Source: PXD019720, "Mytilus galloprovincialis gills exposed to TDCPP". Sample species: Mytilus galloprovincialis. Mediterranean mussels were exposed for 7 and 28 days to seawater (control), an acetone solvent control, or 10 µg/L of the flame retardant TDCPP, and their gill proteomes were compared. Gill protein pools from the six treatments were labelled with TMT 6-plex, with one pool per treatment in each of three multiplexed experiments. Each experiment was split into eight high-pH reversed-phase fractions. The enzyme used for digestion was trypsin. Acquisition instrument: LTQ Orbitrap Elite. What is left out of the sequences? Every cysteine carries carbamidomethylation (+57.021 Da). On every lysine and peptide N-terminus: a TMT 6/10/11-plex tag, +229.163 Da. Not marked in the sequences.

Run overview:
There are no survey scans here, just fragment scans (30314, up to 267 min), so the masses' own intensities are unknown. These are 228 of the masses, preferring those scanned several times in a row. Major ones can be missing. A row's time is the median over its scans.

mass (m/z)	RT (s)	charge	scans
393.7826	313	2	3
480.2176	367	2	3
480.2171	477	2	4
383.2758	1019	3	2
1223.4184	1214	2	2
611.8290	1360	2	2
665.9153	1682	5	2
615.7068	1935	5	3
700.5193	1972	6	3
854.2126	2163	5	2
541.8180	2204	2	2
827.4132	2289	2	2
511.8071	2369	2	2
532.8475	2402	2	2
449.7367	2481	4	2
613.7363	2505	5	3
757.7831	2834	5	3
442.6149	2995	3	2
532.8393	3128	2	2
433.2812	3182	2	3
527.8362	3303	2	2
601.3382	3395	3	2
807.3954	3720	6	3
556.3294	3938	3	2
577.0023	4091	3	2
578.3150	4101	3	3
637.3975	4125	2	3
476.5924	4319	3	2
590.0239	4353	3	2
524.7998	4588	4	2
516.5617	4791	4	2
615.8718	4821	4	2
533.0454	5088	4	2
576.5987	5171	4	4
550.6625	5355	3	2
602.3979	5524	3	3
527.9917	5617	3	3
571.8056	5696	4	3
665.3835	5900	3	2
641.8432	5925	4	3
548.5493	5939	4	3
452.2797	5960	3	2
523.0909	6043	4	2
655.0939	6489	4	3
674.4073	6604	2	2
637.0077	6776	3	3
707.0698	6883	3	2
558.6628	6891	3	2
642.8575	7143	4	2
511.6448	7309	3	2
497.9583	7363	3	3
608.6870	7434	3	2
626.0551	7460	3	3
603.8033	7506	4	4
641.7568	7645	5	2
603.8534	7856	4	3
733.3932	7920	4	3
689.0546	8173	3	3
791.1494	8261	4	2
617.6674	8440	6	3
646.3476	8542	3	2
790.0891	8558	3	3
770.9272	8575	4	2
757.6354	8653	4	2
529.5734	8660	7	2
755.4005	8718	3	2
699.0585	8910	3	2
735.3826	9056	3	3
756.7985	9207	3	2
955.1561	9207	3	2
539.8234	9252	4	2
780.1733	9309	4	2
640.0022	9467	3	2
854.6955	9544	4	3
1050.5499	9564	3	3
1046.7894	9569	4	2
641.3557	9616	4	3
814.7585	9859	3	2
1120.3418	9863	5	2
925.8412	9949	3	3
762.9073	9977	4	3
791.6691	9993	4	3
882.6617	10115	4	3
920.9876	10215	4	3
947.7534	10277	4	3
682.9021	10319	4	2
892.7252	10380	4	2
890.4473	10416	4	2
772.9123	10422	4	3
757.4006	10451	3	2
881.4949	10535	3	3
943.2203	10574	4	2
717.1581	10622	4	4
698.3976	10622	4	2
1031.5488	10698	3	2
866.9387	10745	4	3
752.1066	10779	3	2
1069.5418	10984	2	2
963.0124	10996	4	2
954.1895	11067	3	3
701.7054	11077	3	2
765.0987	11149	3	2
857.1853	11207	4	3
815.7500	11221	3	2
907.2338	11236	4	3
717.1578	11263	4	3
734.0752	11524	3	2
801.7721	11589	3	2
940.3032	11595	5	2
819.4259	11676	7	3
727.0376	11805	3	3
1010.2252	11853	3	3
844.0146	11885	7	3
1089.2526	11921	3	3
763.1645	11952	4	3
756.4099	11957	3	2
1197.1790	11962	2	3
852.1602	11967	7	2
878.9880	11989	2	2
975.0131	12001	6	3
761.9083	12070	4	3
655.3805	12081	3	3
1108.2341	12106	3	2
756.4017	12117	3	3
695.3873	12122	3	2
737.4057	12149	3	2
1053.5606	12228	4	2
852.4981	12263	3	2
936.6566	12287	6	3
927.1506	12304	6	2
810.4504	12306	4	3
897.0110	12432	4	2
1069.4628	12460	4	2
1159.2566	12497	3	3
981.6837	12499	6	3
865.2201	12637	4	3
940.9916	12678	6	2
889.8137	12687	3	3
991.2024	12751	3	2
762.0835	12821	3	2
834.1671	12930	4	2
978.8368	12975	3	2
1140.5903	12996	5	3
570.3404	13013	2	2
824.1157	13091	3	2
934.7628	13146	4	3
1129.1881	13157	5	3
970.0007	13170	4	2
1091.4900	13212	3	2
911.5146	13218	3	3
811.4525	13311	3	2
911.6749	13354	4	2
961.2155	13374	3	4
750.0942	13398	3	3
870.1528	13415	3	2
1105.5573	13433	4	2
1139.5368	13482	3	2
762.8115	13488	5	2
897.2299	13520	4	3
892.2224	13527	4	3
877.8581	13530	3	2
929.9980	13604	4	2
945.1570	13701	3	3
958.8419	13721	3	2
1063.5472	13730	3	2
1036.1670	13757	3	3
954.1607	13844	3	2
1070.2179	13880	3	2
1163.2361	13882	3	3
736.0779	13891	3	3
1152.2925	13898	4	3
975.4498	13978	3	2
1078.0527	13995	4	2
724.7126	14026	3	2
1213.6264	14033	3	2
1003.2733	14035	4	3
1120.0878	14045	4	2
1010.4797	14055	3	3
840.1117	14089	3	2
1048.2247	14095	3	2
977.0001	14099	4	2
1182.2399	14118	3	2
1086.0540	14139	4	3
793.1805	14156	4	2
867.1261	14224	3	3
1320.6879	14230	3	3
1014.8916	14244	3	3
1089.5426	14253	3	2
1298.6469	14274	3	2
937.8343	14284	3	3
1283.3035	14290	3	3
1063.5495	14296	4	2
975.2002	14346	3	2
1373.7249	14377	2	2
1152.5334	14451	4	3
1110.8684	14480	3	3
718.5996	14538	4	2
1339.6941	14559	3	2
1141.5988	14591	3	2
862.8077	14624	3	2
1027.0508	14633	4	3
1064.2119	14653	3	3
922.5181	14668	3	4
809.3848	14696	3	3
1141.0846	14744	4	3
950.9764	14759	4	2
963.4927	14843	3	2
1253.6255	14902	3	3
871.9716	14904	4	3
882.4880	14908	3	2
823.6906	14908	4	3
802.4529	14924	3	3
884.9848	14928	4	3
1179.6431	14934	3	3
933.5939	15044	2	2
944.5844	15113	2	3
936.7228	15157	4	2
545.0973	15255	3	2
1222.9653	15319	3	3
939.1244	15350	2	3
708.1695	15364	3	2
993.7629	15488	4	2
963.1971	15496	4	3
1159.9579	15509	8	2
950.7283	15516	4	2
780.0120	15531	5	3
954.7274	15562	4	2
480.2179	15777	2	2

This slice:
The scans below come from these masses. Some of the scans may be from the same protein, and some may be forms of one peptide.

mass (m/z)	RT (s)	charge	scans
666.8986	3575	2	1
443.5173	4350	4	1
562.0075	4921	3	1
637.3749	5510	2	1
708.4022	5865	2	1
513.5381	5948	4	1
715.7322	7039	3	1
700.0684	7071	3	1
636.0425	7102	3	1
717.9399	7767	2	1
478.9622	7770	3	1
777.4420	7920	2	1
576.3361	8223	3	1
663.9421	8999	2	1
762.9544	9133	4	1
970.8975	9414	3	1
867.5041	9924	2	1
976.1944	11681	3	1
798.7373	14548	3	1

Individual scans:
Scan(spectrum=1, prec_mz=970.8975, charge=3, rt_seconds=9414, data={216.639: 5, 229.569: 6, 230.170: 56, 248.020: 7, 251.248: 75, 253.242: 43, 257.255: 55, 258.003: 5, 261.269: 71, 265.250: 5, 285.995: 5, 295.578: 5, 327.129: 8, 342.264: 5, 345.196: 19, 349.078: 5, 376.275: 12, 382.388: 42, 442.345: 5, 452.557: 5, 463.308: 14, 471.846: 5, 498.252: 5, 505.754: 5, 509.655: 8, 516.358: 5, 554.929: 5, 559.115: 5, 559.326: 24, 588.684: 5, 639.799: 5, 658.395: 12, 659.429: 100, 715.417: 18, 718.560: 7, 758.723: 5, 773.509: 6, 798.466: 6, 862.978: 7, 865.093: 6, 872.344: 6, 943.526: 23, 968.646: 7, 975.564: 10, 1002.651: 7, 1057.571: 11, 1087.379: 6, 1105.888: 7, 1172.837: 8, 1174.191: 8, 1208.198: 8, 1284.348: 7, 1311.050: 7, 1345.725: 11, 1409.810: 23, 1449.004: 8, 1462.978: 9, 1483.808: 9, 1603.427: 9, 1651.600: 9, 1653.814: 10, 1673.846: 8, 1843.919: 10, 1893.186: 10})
Assignment: DLTVGIDNSKPDNIPTLPVSK - 99%
Annotation:
230.170	tag ion
327.129	int(PDN)
345.196	b1
376.275	y1
463.308	y2
559.326	b3
658.395	b4
659.429	y4
715.417	b5
943.526	b7
975.564	y14-H2O++
1057.571	b8
1409.810	y11

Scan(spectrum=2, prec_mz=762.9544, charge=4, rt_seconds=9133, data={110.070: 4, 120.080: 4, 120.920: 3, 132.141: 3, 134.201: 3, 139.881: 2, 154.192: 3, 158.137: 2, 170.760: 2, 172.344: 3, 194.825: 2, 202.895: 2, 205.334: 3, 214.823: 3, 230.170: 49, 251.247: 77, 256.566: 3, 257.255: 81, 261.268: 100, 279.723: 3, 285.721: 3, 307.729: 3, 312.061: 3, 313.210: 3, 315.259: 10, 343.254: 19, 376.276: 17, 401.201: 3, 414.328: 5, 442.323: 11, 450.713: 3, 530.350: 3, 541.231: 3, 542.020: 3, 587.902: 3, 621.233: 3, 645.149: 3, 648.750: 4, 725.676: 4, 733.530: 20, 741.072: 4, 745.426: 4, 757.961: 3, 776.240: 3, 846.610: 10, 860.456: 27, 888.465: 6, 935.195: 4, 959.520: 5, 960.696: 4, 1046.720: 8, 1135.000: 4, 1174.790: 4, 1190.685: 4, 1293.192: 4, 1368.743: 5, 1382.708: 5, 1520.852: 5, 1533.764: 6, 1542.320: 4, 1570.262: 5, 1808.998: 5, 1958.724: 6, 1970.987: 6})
Assignment: LVSSEDVGKDEASVQSLLKK - 99%
Annotation:
230.170	tag ion
315.259	a1
343.254	b1
376.276	y1
414.328	a2
442.323	b2
587.902	y6++
733.530	y2
745.426	b5
846.610	y3
860.456	b6
888.465	b13++
959.520	b7
1046.720	y5
1174.790	y6

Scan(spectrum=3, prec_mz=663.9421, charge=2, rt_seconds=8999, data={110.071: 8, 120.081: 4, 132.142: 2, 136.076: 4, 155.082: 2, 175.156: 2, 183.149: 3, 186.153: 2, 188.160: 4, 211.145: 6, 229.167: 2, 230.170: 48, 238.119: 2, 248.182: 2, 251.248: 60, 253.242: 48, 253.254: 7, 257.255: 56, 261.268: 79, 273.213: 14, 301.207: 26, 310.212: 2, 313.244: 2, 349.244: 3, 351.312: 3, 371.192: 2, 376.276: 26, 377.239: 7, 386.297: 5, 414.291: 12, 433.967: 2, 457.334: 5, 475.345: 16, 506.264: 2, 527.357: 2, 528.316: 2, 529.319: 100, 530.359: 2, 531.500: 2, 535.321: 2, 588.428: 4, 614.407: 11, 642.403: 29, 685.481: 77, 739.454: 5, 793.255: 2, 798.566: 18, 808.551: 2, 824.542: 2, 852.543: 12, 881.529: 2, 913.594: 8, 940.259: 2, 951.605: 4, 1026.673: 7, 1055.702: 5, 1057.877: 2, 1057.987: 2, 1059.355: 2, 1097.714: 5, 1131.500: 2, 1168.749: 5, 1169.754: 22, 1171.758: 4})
Assignment: AIDIPLVK - 99%
Annotation:
183.149	int(IP-CO)
211.145	int(IP)
230.170	tag ion
273.213	a1
301.207	b1
310.212	int(PLV)
376.276	y1
386.297	a2
414.291	b2
457.334	y2-H2O
475.345	y2
529.319	b3
588.428	y3
614.407	a4
642.403	b4
685.481	y4
739.454	b5
798.566	y5
824.542	a6
852.543	b6
913.594	y6
951.605	b7
1026.673	y7

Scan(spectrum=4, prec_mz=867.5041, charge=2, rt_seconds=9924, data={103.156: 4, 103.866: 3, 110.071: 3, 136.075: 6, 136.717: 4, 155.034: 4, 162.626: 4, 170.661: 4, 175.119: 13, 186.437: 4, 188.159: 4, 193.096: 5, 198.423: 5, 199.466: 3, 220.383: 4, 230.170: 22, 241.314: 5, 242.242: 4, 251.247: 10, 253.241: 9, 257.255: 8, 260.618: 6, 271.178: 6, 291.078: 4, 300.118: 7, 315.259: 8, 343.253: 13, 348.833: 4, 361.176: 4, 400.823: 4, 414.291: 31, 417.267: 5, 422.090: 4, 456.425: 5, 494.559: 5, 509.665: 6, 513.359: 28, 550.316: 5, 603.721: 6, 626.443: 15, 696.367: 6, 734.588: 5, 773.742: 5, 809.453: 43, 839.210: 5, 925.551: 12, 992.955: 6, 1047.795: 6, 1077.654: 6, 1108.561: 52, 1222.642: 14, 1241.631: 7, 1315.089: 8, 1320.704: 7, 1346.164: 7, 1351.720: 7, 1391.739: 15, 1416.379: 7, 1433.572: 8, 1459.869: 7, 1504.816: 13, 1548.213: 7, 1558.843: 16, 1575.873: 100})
Assignment: LAVLPSDIGTSYIR - 99%
Annotation:
136.075	immonium Y
175.119	y1
230.170	tag ion
271.178	y2-NH3
300.118	int(PSD)
315.259	a1
343.253	b1
414.291	b2
513.359	b3
626.443	b4
696.367	y6
809.453	y7
925.551	b7
1077.654	b9-H2O
1108.561	y10
1320.704	y12
1391.739	y13

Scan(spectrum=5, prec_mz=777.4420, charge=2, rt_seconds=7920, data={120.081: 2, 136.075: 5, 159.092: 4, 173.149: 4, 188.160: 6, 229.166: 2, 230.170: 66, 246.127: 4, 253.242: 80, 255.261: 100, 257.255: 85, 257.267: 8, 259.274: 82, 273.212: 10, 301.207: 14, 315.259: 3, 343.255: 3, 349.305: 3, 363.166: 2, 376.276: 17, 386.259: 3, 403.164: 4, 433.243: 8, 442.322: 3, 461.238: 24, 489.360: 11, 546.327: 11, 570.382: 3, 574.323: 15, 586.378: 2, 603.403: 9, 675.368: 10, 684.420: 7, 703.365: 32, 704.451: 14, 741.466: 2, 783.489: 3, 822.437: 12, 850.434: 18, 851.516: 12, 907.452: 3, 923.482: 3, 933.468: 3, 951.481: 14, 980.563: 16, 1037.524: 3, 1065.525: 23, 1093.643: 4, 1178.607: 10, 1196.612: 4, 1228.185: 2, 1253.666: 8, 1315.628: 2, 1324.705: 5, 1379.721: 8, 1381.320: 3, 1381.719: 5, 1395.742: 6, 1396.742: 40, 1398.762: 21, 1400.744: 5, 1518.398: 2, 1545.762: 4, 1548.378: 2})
Assignment: ACIEFTNLK - 99%
Annotation:
120.081	immonium F
230.170	tag ion
273.212	a1
301.207	b1
363.166	int(FTN)
376.276	y1
403.164	int(CIE)
433.243	a2
461.238	b2
489.360	y2
546.327	a3
574.323	b3
586.378	y3-NH3
603.403	y3
675.368	a4
703.365	b4
704.451	y4
822.437	a5
850.434	b5
851.516	y5
923.482	a6
933.468	b6-H2O
951.481	b6
980.563	y6
1037.524	a7
1065.525	b7
1093.643	y7
1178.607	b8
1253.666	y8

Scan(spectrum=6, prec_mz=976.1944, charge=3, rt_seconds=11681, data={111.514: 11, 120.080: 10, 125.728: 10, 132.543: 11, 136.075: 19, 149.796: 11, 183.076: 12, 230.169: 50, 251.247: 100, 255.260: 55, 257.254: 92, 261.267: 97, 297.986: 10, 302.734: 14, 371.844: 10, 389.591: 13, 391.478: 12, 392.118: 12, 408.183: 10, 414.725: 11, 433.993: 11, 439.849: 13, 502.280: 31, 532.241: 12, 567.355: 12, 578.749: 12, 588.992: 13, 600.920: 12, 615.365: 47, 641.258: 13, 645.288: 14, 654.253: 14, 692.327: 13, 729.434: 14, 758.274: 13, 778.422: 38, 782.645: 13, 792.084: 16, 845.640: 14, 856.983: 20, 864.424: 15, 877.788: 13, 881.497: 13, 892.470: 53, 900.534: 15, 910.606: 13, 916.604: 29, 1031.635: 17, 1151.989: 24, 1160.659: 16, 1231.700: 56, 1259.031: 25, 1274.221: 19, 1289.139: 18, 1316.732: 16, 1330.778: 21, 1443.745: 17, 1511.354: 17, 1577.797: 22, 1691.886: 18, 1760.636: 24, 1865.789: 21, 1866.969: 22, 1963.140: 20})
Assignment: SNALYNLNNSFEVAEDKLGLTR - 90%
Annotation:
120.080	immonium F
136.075	immonium Y
230.169	tag ion
502.280	b3
615.365	b4
778.422	b5
892.470	b6
916.604	y6
1031.635	y7
1160.659	y8
1231.700	y9
1330.778	y10

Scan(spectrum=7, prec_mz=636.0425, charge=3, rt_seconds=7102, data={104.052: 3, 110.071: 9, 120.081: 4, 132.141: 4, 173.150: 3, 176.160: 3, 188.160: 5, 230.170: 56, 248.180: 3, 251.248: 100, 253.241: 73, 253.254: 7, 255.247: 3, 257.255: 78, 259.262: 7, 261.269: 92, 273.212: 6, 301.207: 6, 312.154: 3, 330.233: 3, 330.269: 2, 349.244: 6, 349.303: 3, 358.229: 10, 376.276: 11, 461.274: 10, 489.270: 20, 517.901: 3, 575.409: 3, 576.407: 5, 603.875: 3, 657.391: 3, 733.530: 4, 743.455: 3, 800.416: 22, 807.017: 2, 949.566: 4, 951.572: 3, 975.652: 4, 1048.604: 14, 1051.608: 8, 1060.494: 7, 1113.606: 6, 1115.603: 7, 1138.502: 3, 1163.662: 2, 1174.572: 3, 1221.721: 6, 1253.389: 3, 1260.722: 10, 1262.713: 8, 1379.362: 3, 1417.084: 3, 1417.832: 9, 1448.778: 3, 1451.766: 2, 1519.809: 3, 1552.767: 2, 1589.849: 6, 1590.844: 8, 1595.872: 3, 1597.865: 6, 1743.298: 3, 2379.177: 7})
Assignment: AGMPVDMELKK - 99%
Annotation:
104.052	immonium M
230.170	tag ion
273.212	a1
301.207	b1
330.233	a2
358.229	b2
376.276	y1
461.274	a3
489.270	b3
733.530	y2
800.416	b6
975.652	y4
1060.494	b8
1221.721	y6
1417.832	y8

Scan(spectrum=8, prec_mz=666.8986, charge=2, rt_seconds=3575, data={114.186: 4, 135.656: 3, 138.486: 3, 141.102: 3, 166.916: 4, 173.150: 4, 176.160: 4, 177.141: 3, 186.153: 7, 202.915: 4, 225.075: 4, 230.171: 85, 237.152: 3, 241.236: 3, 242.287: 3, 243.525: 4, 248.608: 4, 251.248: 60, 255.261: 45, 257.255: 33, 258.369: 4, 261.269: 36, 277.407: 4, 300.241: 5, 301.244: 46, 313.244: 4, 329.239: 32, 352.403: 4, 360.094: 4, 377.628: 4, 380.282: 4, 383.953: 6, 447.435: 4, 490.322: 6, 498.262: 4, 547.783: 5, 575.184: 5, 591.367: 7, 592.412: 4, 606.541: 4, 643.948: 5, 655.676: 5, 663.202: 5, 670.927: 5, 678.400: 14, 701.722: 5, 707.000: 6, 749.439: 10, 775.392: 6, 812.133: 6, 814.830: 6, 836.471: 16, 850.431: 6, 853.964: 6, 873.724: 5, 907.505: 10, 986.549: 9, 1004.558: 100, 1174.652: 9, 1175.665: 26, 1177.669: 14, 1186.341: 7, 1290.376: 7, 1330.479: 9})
Assignment: VPASASTNK - 99%
Annotation:
230.171	tag ion
301.244	a1
329.239	b1
490.322	y2
591.367	y3
678.400	y4
749.439	y5
836.471	y6
907.505	y7
986.549	y8-H2O
1004.558	y8

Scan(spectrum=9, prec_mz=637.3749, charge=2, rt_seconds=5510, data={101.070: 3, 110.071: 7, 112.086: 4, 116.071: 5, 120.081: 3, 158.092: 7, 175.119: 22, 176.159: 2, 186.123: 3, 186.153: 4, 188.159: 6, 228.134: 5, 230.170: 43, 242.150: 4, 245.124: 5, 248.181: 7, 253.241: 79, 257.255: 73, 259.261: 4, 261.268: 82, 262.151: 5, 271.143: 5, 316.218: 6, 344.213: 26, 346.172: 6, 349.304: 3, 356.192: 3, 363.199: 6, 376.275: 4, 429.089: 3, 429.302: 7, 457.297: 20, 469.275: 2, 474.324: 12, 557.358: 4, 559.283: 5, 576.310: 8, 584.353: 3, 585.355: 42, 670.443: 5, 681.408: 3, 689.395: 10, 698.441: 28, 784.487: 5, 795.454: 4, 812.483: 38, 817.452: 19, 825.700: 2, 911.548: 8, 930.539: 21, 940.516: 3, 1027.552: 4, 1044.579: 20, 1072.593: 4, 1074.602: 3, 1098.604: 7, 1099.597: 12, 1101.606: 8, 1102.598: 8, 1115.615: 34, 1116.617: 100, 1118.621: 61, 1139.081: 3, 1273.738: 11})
Assignment: NLQLNVTSR - 99%
Annotation:
101.070	immonium Q
112.086	immonium R-NH3
158.092	y1-NH3
175.119	y1
230.170	tag ion
245.124	y2-NH3
262.151	y2
316.218	a1
344.213	b1
346.172	y3-NH3
356.192	int(QLN)
363.199	y3
429.302	a2
457.297	b2
469.275	int(LQLN)
557.358	a3
559.283	y5-NH3
576.310	y5
585.355	b3
670.443	a4
681.408	b4-NH3
689.395	y6
698.441	b4
784.487	a5
795.454	b5-NH3
812.483	b5
817.452	y7
911.548	b6
930.539	y8
1273.738	precursor

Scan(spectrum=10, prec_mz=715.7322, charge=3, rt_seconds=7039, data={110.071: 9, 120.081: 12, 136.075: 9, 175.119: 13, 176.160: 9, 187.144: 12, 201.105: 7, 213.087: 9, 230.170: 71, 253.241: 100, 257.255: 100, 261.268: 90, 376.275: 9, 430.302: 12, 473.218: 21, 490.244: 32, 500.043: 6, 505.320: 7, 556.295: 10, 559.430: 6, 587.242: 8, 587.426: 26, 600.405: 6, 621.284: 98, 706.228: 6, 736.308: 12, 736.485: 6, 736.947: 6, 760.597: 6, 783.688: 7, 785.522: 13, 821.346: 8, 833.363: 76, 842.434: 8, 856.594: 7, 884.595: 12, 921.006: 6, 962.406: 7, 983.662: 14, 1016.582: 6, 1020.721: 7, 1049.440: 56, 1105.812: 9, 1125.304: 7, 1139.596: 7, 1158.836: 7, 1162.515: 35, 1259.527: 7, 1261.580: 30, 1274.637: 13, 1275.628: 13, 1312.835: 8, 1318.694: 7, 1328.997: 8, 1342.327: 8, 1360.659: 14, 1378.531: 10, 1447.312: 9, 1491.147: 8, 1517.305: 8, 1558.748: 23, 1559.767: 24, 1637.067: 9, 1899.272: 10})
Assignment: KPTVVISEPDMPMSR - 99%
Annotation:
175.119	y1
213.087	int(PD)
230.170	tag ion
473.218	y4-NH3
490.244	y4
559.430	a1
587.426	b1
621.284	y5
736.308	y6
785.522	b3
833.363	y7
884.595	b4
962.406	y8
983.662	b5
1049.440	y9
1162.515	y10
1261.580	y11
1312.835	b8
1360.659	y12
1558.748	y14

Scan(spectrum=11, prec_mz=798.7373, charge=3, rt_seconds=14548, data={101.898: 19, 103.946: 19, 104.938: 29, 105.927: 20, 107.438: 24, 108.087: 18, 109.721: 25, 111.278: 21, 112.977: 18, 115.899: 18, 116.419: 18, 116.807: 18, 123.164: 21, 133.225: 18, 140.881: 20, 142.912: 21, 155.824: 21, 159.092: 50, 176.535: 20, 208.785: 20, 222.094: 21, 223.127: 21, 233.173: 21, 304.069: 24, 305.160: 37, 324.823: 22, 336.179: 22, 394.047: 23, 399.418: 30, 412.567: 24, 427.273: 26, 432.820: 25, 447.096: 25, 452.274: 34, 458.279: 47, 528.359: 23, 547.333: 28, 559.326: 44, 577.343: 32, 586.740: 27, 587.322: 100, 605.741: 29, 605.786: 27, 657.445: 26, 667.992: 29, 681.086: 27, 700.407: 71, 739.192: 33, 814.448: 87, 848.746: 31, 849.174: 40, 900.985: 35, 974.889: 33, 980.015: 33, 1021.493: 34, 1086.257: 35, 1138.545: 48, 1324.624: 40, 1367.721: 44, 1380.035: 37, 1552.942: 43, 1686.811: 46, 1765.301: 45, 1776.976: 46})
Assignment: IDEINQQWDSLMDLAAFR - 90%
Annotation:
159.092	immonium W
305.160	y2-NH3
458.279	b2
559.326	a3
577.343	y5
587.322	b3
700.407	b4
814.448	b5
1138.545	y10
1324.624	y11

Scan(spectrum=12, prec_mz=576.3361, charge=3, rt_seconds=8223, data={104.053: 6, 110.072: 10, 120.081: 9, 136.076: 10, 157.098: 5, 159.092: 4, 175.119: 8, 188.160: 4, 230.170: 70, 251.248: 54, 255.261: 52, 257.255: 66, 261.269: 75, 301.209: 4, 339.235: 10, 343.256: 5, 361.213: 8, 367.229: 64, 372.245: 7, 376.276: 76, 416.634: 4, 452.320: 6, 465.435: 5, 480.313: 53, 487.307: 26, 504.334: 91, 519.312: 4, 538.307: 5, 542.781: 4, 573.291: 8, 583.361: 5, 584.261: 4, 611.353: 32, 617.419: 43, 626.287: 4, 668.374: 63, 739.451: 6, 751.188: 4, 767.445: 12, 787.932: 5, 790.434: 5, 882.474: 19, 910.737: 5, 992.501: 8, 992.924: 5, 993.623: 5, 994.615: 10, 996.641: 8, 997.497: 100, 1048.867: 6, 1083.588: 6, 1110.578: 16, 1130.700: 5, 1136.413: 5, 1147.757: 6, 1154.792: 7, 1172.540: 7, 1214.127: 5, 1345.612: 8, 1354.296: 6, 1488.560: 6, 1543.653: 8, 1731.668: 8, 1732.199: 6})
Assignment: HLMGVDDLLQK - 99%
Annotation:
104.053	immonium M
110.072	immonium H
157.098	int(GV)
230.170	tag ion
339.235	a1
367.229	b1
376.276	y1
452.320	a2
480.313	b2
487.307	y2-NH3
504.334	y2
583.361	a3
611.353	b3
617.419	y3
668.374	b4
739.451	a5
767.445	b5
882.474	b6
997.497	b7
1110.578	b8

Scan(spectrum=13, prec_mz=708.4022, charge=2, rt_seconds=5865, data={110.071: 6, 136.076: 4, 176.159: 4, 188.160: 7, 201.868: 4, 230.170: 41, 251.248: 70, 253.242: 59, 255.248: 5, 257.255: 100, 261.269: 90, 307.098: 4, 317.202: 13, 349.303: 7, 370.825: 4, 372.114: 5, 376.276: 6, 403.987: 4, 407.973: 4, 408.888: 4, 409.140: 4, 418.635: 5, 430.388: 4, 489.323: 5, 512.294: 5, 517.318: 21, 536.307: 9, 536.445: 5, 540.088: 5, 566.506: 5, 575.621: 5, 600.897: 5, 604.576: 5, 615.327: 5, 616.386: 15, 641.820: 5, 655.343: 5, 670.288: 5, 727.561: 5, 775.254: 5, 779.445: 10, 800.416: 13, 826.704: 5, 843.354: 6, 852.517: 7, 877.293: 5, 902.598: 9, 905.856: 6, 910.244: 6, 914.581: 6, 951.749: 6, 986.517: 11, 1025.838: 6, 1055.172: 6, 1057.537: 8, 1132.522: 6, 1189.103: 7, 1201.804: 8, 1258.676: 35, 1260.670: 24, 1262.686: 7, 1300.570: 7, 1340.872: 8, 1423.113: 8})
Assignment: SISVYTCK - 90%
Annotation:
136.076	immonium Y
230.170	tag ion
317.202	b1
376.276	y1
489.323	a3
517.318	b3
536.307	y2
616.386	b4
779.445	b5
800.416	y4
986.517	y6

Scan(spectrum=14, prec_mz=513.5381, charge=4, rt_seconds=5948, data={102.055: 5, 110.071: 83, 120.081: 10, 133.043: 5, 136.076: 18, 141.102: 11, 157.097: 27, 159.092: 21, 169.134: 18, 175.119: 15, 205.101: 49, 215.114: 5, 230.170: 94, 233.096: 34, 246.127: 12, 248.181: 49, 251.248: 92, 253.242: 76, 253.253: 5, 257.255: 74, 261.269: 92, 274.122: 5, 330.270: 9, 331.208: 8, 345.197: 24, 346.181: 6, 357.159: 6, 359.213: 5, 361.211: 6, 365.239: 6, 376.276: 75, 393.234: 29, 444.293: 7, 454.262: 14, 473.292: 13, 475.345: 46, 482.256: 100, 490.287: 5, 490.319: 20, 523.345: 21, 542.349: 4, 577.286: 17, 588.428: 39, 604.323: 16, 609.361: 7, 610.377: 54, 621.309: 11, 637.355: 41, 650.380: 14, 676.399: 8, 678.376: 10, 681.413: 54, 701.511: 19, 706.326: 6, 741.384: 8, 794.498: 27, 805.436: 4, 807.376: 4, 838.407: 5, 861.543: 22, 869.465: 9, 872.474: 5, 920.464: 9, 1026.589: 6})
Assignment: YPFHKDEWNK - 99%
Annotation:
102.055	immonium E
110.071	immonium H
120.081	immonium F
136.076	immonium Y
159.092	immonium W
230.170	tag ion
365.239	a1
376.276	y1
393.234	b1
473.292	y2-NH3
490.287	b2
490.319	y2
609.361	a3
637.355	b3
676.399	y3
805.436	y4
920.464	y5

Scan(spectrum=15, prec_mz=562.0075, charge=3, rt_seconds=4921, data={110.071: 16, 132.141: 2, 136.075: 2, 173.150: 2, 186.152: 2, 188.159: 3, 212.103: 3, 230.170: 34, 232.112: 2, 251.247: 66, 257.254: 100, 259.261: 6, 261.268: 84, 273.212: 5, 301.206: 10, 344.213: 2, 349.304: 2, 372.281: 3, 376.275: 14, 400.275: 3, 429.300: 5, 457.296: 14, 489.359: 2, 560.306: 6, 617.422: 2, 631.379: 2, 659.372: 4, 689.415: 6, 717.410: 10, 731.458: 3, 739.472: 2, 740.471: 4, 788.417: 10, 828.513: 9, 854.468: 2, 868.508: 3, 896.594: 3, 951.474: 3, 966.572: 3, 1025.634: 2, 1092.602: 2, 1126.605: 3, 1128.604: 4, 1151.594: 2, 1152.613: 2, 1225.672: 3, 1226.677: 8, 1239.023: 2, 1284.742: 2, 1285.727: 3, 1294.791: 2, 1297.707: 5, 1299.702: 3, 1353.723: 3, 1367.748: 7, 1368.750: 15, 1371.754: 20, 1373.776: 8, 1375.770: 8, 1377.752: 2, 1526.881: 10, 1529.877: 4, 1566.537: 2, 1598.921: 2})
Assignment: AVCVEYKK - 90%
Annotation:
136.075	immonium Y
230.170	tag ion
273.212	a1
301.206	b1
372.281	a2
376.275	y1
400.275	b2
560.306	b3
631.379	a4
659.372	b4
788.417	b5
896.594	y3
951.474	b6
1025.634	y4
1284.742	y6
Apparently also in the isolation window: GGIPYHPNQIK (3+), giving b2 344.213, b3 457.296, y2 489.359, b5 717.410, y4 731.458, y5 828.513, b6 854.468

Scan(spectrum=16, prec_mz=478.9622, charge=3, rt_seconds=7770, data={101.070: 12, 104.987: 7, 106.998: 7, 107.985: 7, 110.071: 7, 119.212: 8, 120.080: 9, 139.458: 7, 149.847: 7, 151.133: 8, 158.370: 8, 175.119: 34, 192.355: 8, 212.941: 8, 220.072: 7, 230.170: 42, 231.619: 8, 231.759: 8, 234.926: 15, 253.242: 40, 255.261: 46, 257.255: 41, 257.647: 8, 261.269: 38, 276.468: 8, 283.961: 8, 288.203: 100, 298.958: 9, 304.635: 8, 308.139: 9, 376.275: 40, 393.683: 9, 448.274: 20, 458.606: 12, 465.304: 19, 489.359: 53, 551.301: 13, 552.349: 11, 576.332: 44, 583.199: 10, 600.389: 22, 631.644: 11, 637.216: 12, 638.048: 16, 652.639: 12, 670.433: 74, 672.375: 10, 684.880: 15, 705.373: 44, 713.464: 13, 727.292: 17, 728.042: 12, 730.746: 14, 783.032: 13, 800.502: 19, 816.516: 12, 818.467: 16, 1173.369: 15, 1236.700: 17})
Assignment: AFQELQIK - 99%
Annotation:
101.070	immonium Q
120.080	immonium F
230.170	tag ion
376.275	y1
448.274	b2
489.359	y2
576.332	b3
600.389	y3-NH3
705.373	b4

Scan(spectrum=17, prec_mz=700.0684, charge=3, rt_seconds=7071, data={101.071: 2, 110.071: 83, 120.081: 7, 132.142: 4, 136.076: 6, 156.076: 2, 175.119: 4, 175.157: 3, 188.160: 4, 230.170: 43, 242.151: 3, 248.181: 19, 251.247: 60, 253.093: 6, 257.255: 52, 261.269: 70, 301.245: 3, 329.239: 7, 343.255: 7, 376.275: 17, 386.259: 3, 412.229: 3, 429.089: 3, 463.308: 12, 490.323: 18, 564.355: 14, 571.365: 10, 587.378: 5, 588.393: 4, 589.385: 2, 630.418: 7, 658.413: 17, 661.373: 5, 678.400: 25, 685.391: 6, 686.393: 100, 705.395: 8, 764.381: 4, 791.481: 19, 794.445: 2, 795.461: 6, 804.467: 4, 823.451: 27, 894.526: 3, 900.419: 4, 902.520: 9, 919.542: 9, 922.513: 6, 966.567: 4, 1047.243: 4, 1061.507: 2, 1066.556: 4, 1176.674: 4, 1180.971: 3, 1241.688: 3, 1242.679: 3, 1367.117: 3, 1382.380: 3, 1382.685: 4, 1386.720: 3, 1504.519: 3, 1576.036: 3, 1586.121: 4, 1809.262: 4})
Assignment: VLEDHVGSIQLNTSK - 99%
Annotation:
101.071	immonium Q
110.071	immonium H
230.170	tag ion
242.151	int(IQ)
253.093	int(DH)
301.245	a1
329.239	b1
376.275	y1
412.229	b5++
463.308	y2
564.355	y3
571.365	b3
661.373	y4-NH3
678.400	y4
686.393	b4
791.481	y5
795.461	a5
823.451	b5
894.526	a6
902.520	y6-NH3
919.542	y6
922.513	b6
1176.674	y9

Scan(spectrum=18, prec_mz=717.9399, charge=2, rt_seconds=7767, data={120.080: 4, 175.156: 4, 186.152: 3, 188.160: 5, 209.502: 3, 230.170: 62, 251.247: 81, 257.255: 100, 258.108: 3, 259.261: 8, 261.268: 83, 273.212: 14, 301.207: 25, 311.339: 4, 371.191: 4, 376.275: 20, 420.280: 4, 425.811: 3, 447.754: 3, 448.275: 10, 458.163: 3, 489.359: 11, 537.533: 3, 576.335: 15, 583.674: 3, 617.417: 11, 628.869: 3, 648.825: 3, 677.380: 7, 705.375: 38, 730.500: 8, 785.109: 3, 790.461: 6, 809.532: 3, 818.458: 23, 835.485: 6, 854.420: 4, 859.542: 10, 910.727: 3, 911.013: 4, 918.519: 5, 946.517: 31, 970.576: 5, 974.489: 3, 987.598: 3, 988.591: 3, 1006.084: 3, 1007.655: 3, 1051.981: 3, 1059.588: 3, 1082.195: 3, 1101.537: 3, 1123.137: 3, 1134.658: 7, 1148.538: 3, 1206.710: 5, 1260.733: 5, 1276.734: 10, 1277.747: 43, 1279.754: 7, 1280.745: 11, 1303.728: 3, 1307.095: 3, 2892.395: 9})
The same neutral mass as scan 16, in a different charge state and at about the same time. Recurring here: scan 16's b2, b3, b4, y1 and y2.
Assignment: AFQELQIK - 99%
Annotation:
120.080	immonium F
230.170	tag ion
273.212	a1
301.207	b1
371.191	int(QEL)
376.275	y1
420.280	a2
448.275	b2
489.359	y2
576.335	b3
617.417	y3
677.380	a4
705.375	b4
730.500	y4
790.461	a5
818.458	b5
859.542	y5
918.519	a6
946.517	b6
970.576	y6-NH3
987.598	y6

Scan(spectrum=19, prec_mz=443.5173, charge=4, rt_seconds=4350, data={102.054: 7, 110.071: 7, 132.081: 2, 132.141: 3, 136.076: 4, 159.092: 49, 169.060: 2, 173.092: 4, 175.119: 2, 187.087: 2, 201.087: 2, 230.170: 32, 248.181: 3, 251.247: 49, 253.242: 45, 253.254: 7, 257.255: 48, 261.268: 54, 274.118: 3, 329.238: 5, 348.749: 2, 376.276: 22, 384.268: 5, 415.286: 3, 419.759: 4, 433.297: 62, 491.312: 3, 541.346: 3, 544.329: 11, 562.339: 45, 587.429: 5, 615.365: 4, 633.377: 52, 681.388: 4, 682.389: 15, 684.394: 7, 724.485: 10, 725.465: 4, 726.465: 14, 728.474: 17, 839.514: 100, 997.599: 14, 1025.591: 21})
Assignment: KHDWIAEGK - 99%
Annotation:
102.054	immonium E
110.071	immonium H
159.092	immonium W
173.092	int(AE-CO)
201.087	int(AE)
230.170	tag ion
376.276	y1
415.286	y2-H2O
433.297	y2
544.329	y3-H2O
562.339	y3
587.429	b1
615.365	y4-H2O
633.377	y4
724.485	b2
839.514	b3
997.599	a4
1025.591	b4

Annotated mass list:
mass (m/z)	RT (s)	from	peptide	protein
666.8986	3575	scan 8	VPASASTNK	Androglobin (A0A8B6EPP0)
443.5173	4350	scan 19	KHDWIAEGK	Spectrin beta chain (A0A8B6DD73)
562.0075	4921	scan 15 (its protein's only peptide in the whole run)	AVCVEYKK	Uncharacterized protein (A0A8B6E653) (rests on one peptide)
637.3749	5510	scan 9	NLQLNVTSR	Spectrin beta chain (A0A8B6DD73)
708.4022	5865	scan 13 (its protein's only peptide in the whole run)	SISVYTCK	SMP-30/Gluconolactonase/LRE-like region domain-containing protein (A0A8B6FZK2) (rests on one peptide)
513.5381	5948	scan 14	YPFHKDEWNK	Androglobin (A0A8B6EPP0)
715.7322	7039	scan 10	KPTVVISEPDMPMSR	Spectrin beta chain (A0A8B6DD73)
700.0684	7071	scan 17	VLEDHVGSIQLNTSK	Androglobin (A0A8B6EPP0)
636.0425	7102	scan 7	AGMPVDMELKK	Prefoldin subunit 1 (A0A8B6GLG4)
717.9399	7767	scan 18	AFQELQIK	Prefoldin subunit 1 (A0A8B6GLG4)
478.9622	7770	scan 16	AFQELQIK	Prefoldin subunit 1 (A0A8B6GLG4)
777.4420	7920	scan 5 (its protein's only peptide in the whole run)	ACIEFTNLK	DUF4773 domain-containing protein (A0A8B6BMP2) (rests on one peptide)
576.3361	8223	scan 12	HLMGVDDLLQK	Spectrin beta chain (A0A8B6DD73)
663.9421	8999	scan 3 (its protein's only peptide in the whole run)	AIDIPLVK	Pre-mRNA-processing-splicing factor 8 (A0A8B6ECQ3) (rests on one peptide)
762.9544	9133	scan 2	LVSSEDVGKDEASVQSLLKK	Spectrin beta chain (A0A8B6DD73)
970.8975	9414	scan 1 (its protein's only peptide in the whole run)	DLTVGIDNSKPDNIPTLPVSK	Phosphoglucomutase / phosphopentomutase (A0A8B6C4A8) (rests on one peptide)
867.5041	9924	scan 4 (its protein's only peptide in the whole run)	LAVLPSDIGTSYIR	Uncharacterized protein (A0A3L5TSV5) (rests on one peptide)
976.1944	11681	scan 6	SNALYNLNNSFEVAEDKLGLTR	Spectrin beta chain (A0A8B6DD73)
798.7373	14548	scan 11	IDEINQQWDSLMDLAAFR	Spectrin beta chain (A0A8B6DD73)

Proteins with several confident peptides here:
- Scans 2, 6, 9, 10, 11, 12 and 19: 7 peptides of Spectrin beta chain (MGAL_10B079156, A0A8B6DD73). These scans cover residues 223-244, 554-564, 718-735, 765-784, 1894-1902, 2175-2189 and 2249-2257 of its 2388 residues.
- Scans 7, 16 and 18: 2 peptides of Prefoldin subunit 1 (MGAL_10B059871, A0A8B6GLG4). These scans cover residues 5-23 of its 127 residues.
- Scans 8, 14 and 17: 3 peptides of Androglobin (MGAL_10B065436, A0A8B6EPP0). These scans cover residues 1140-1149, 1296-1310 and 1466-1474 of its 1760 residues.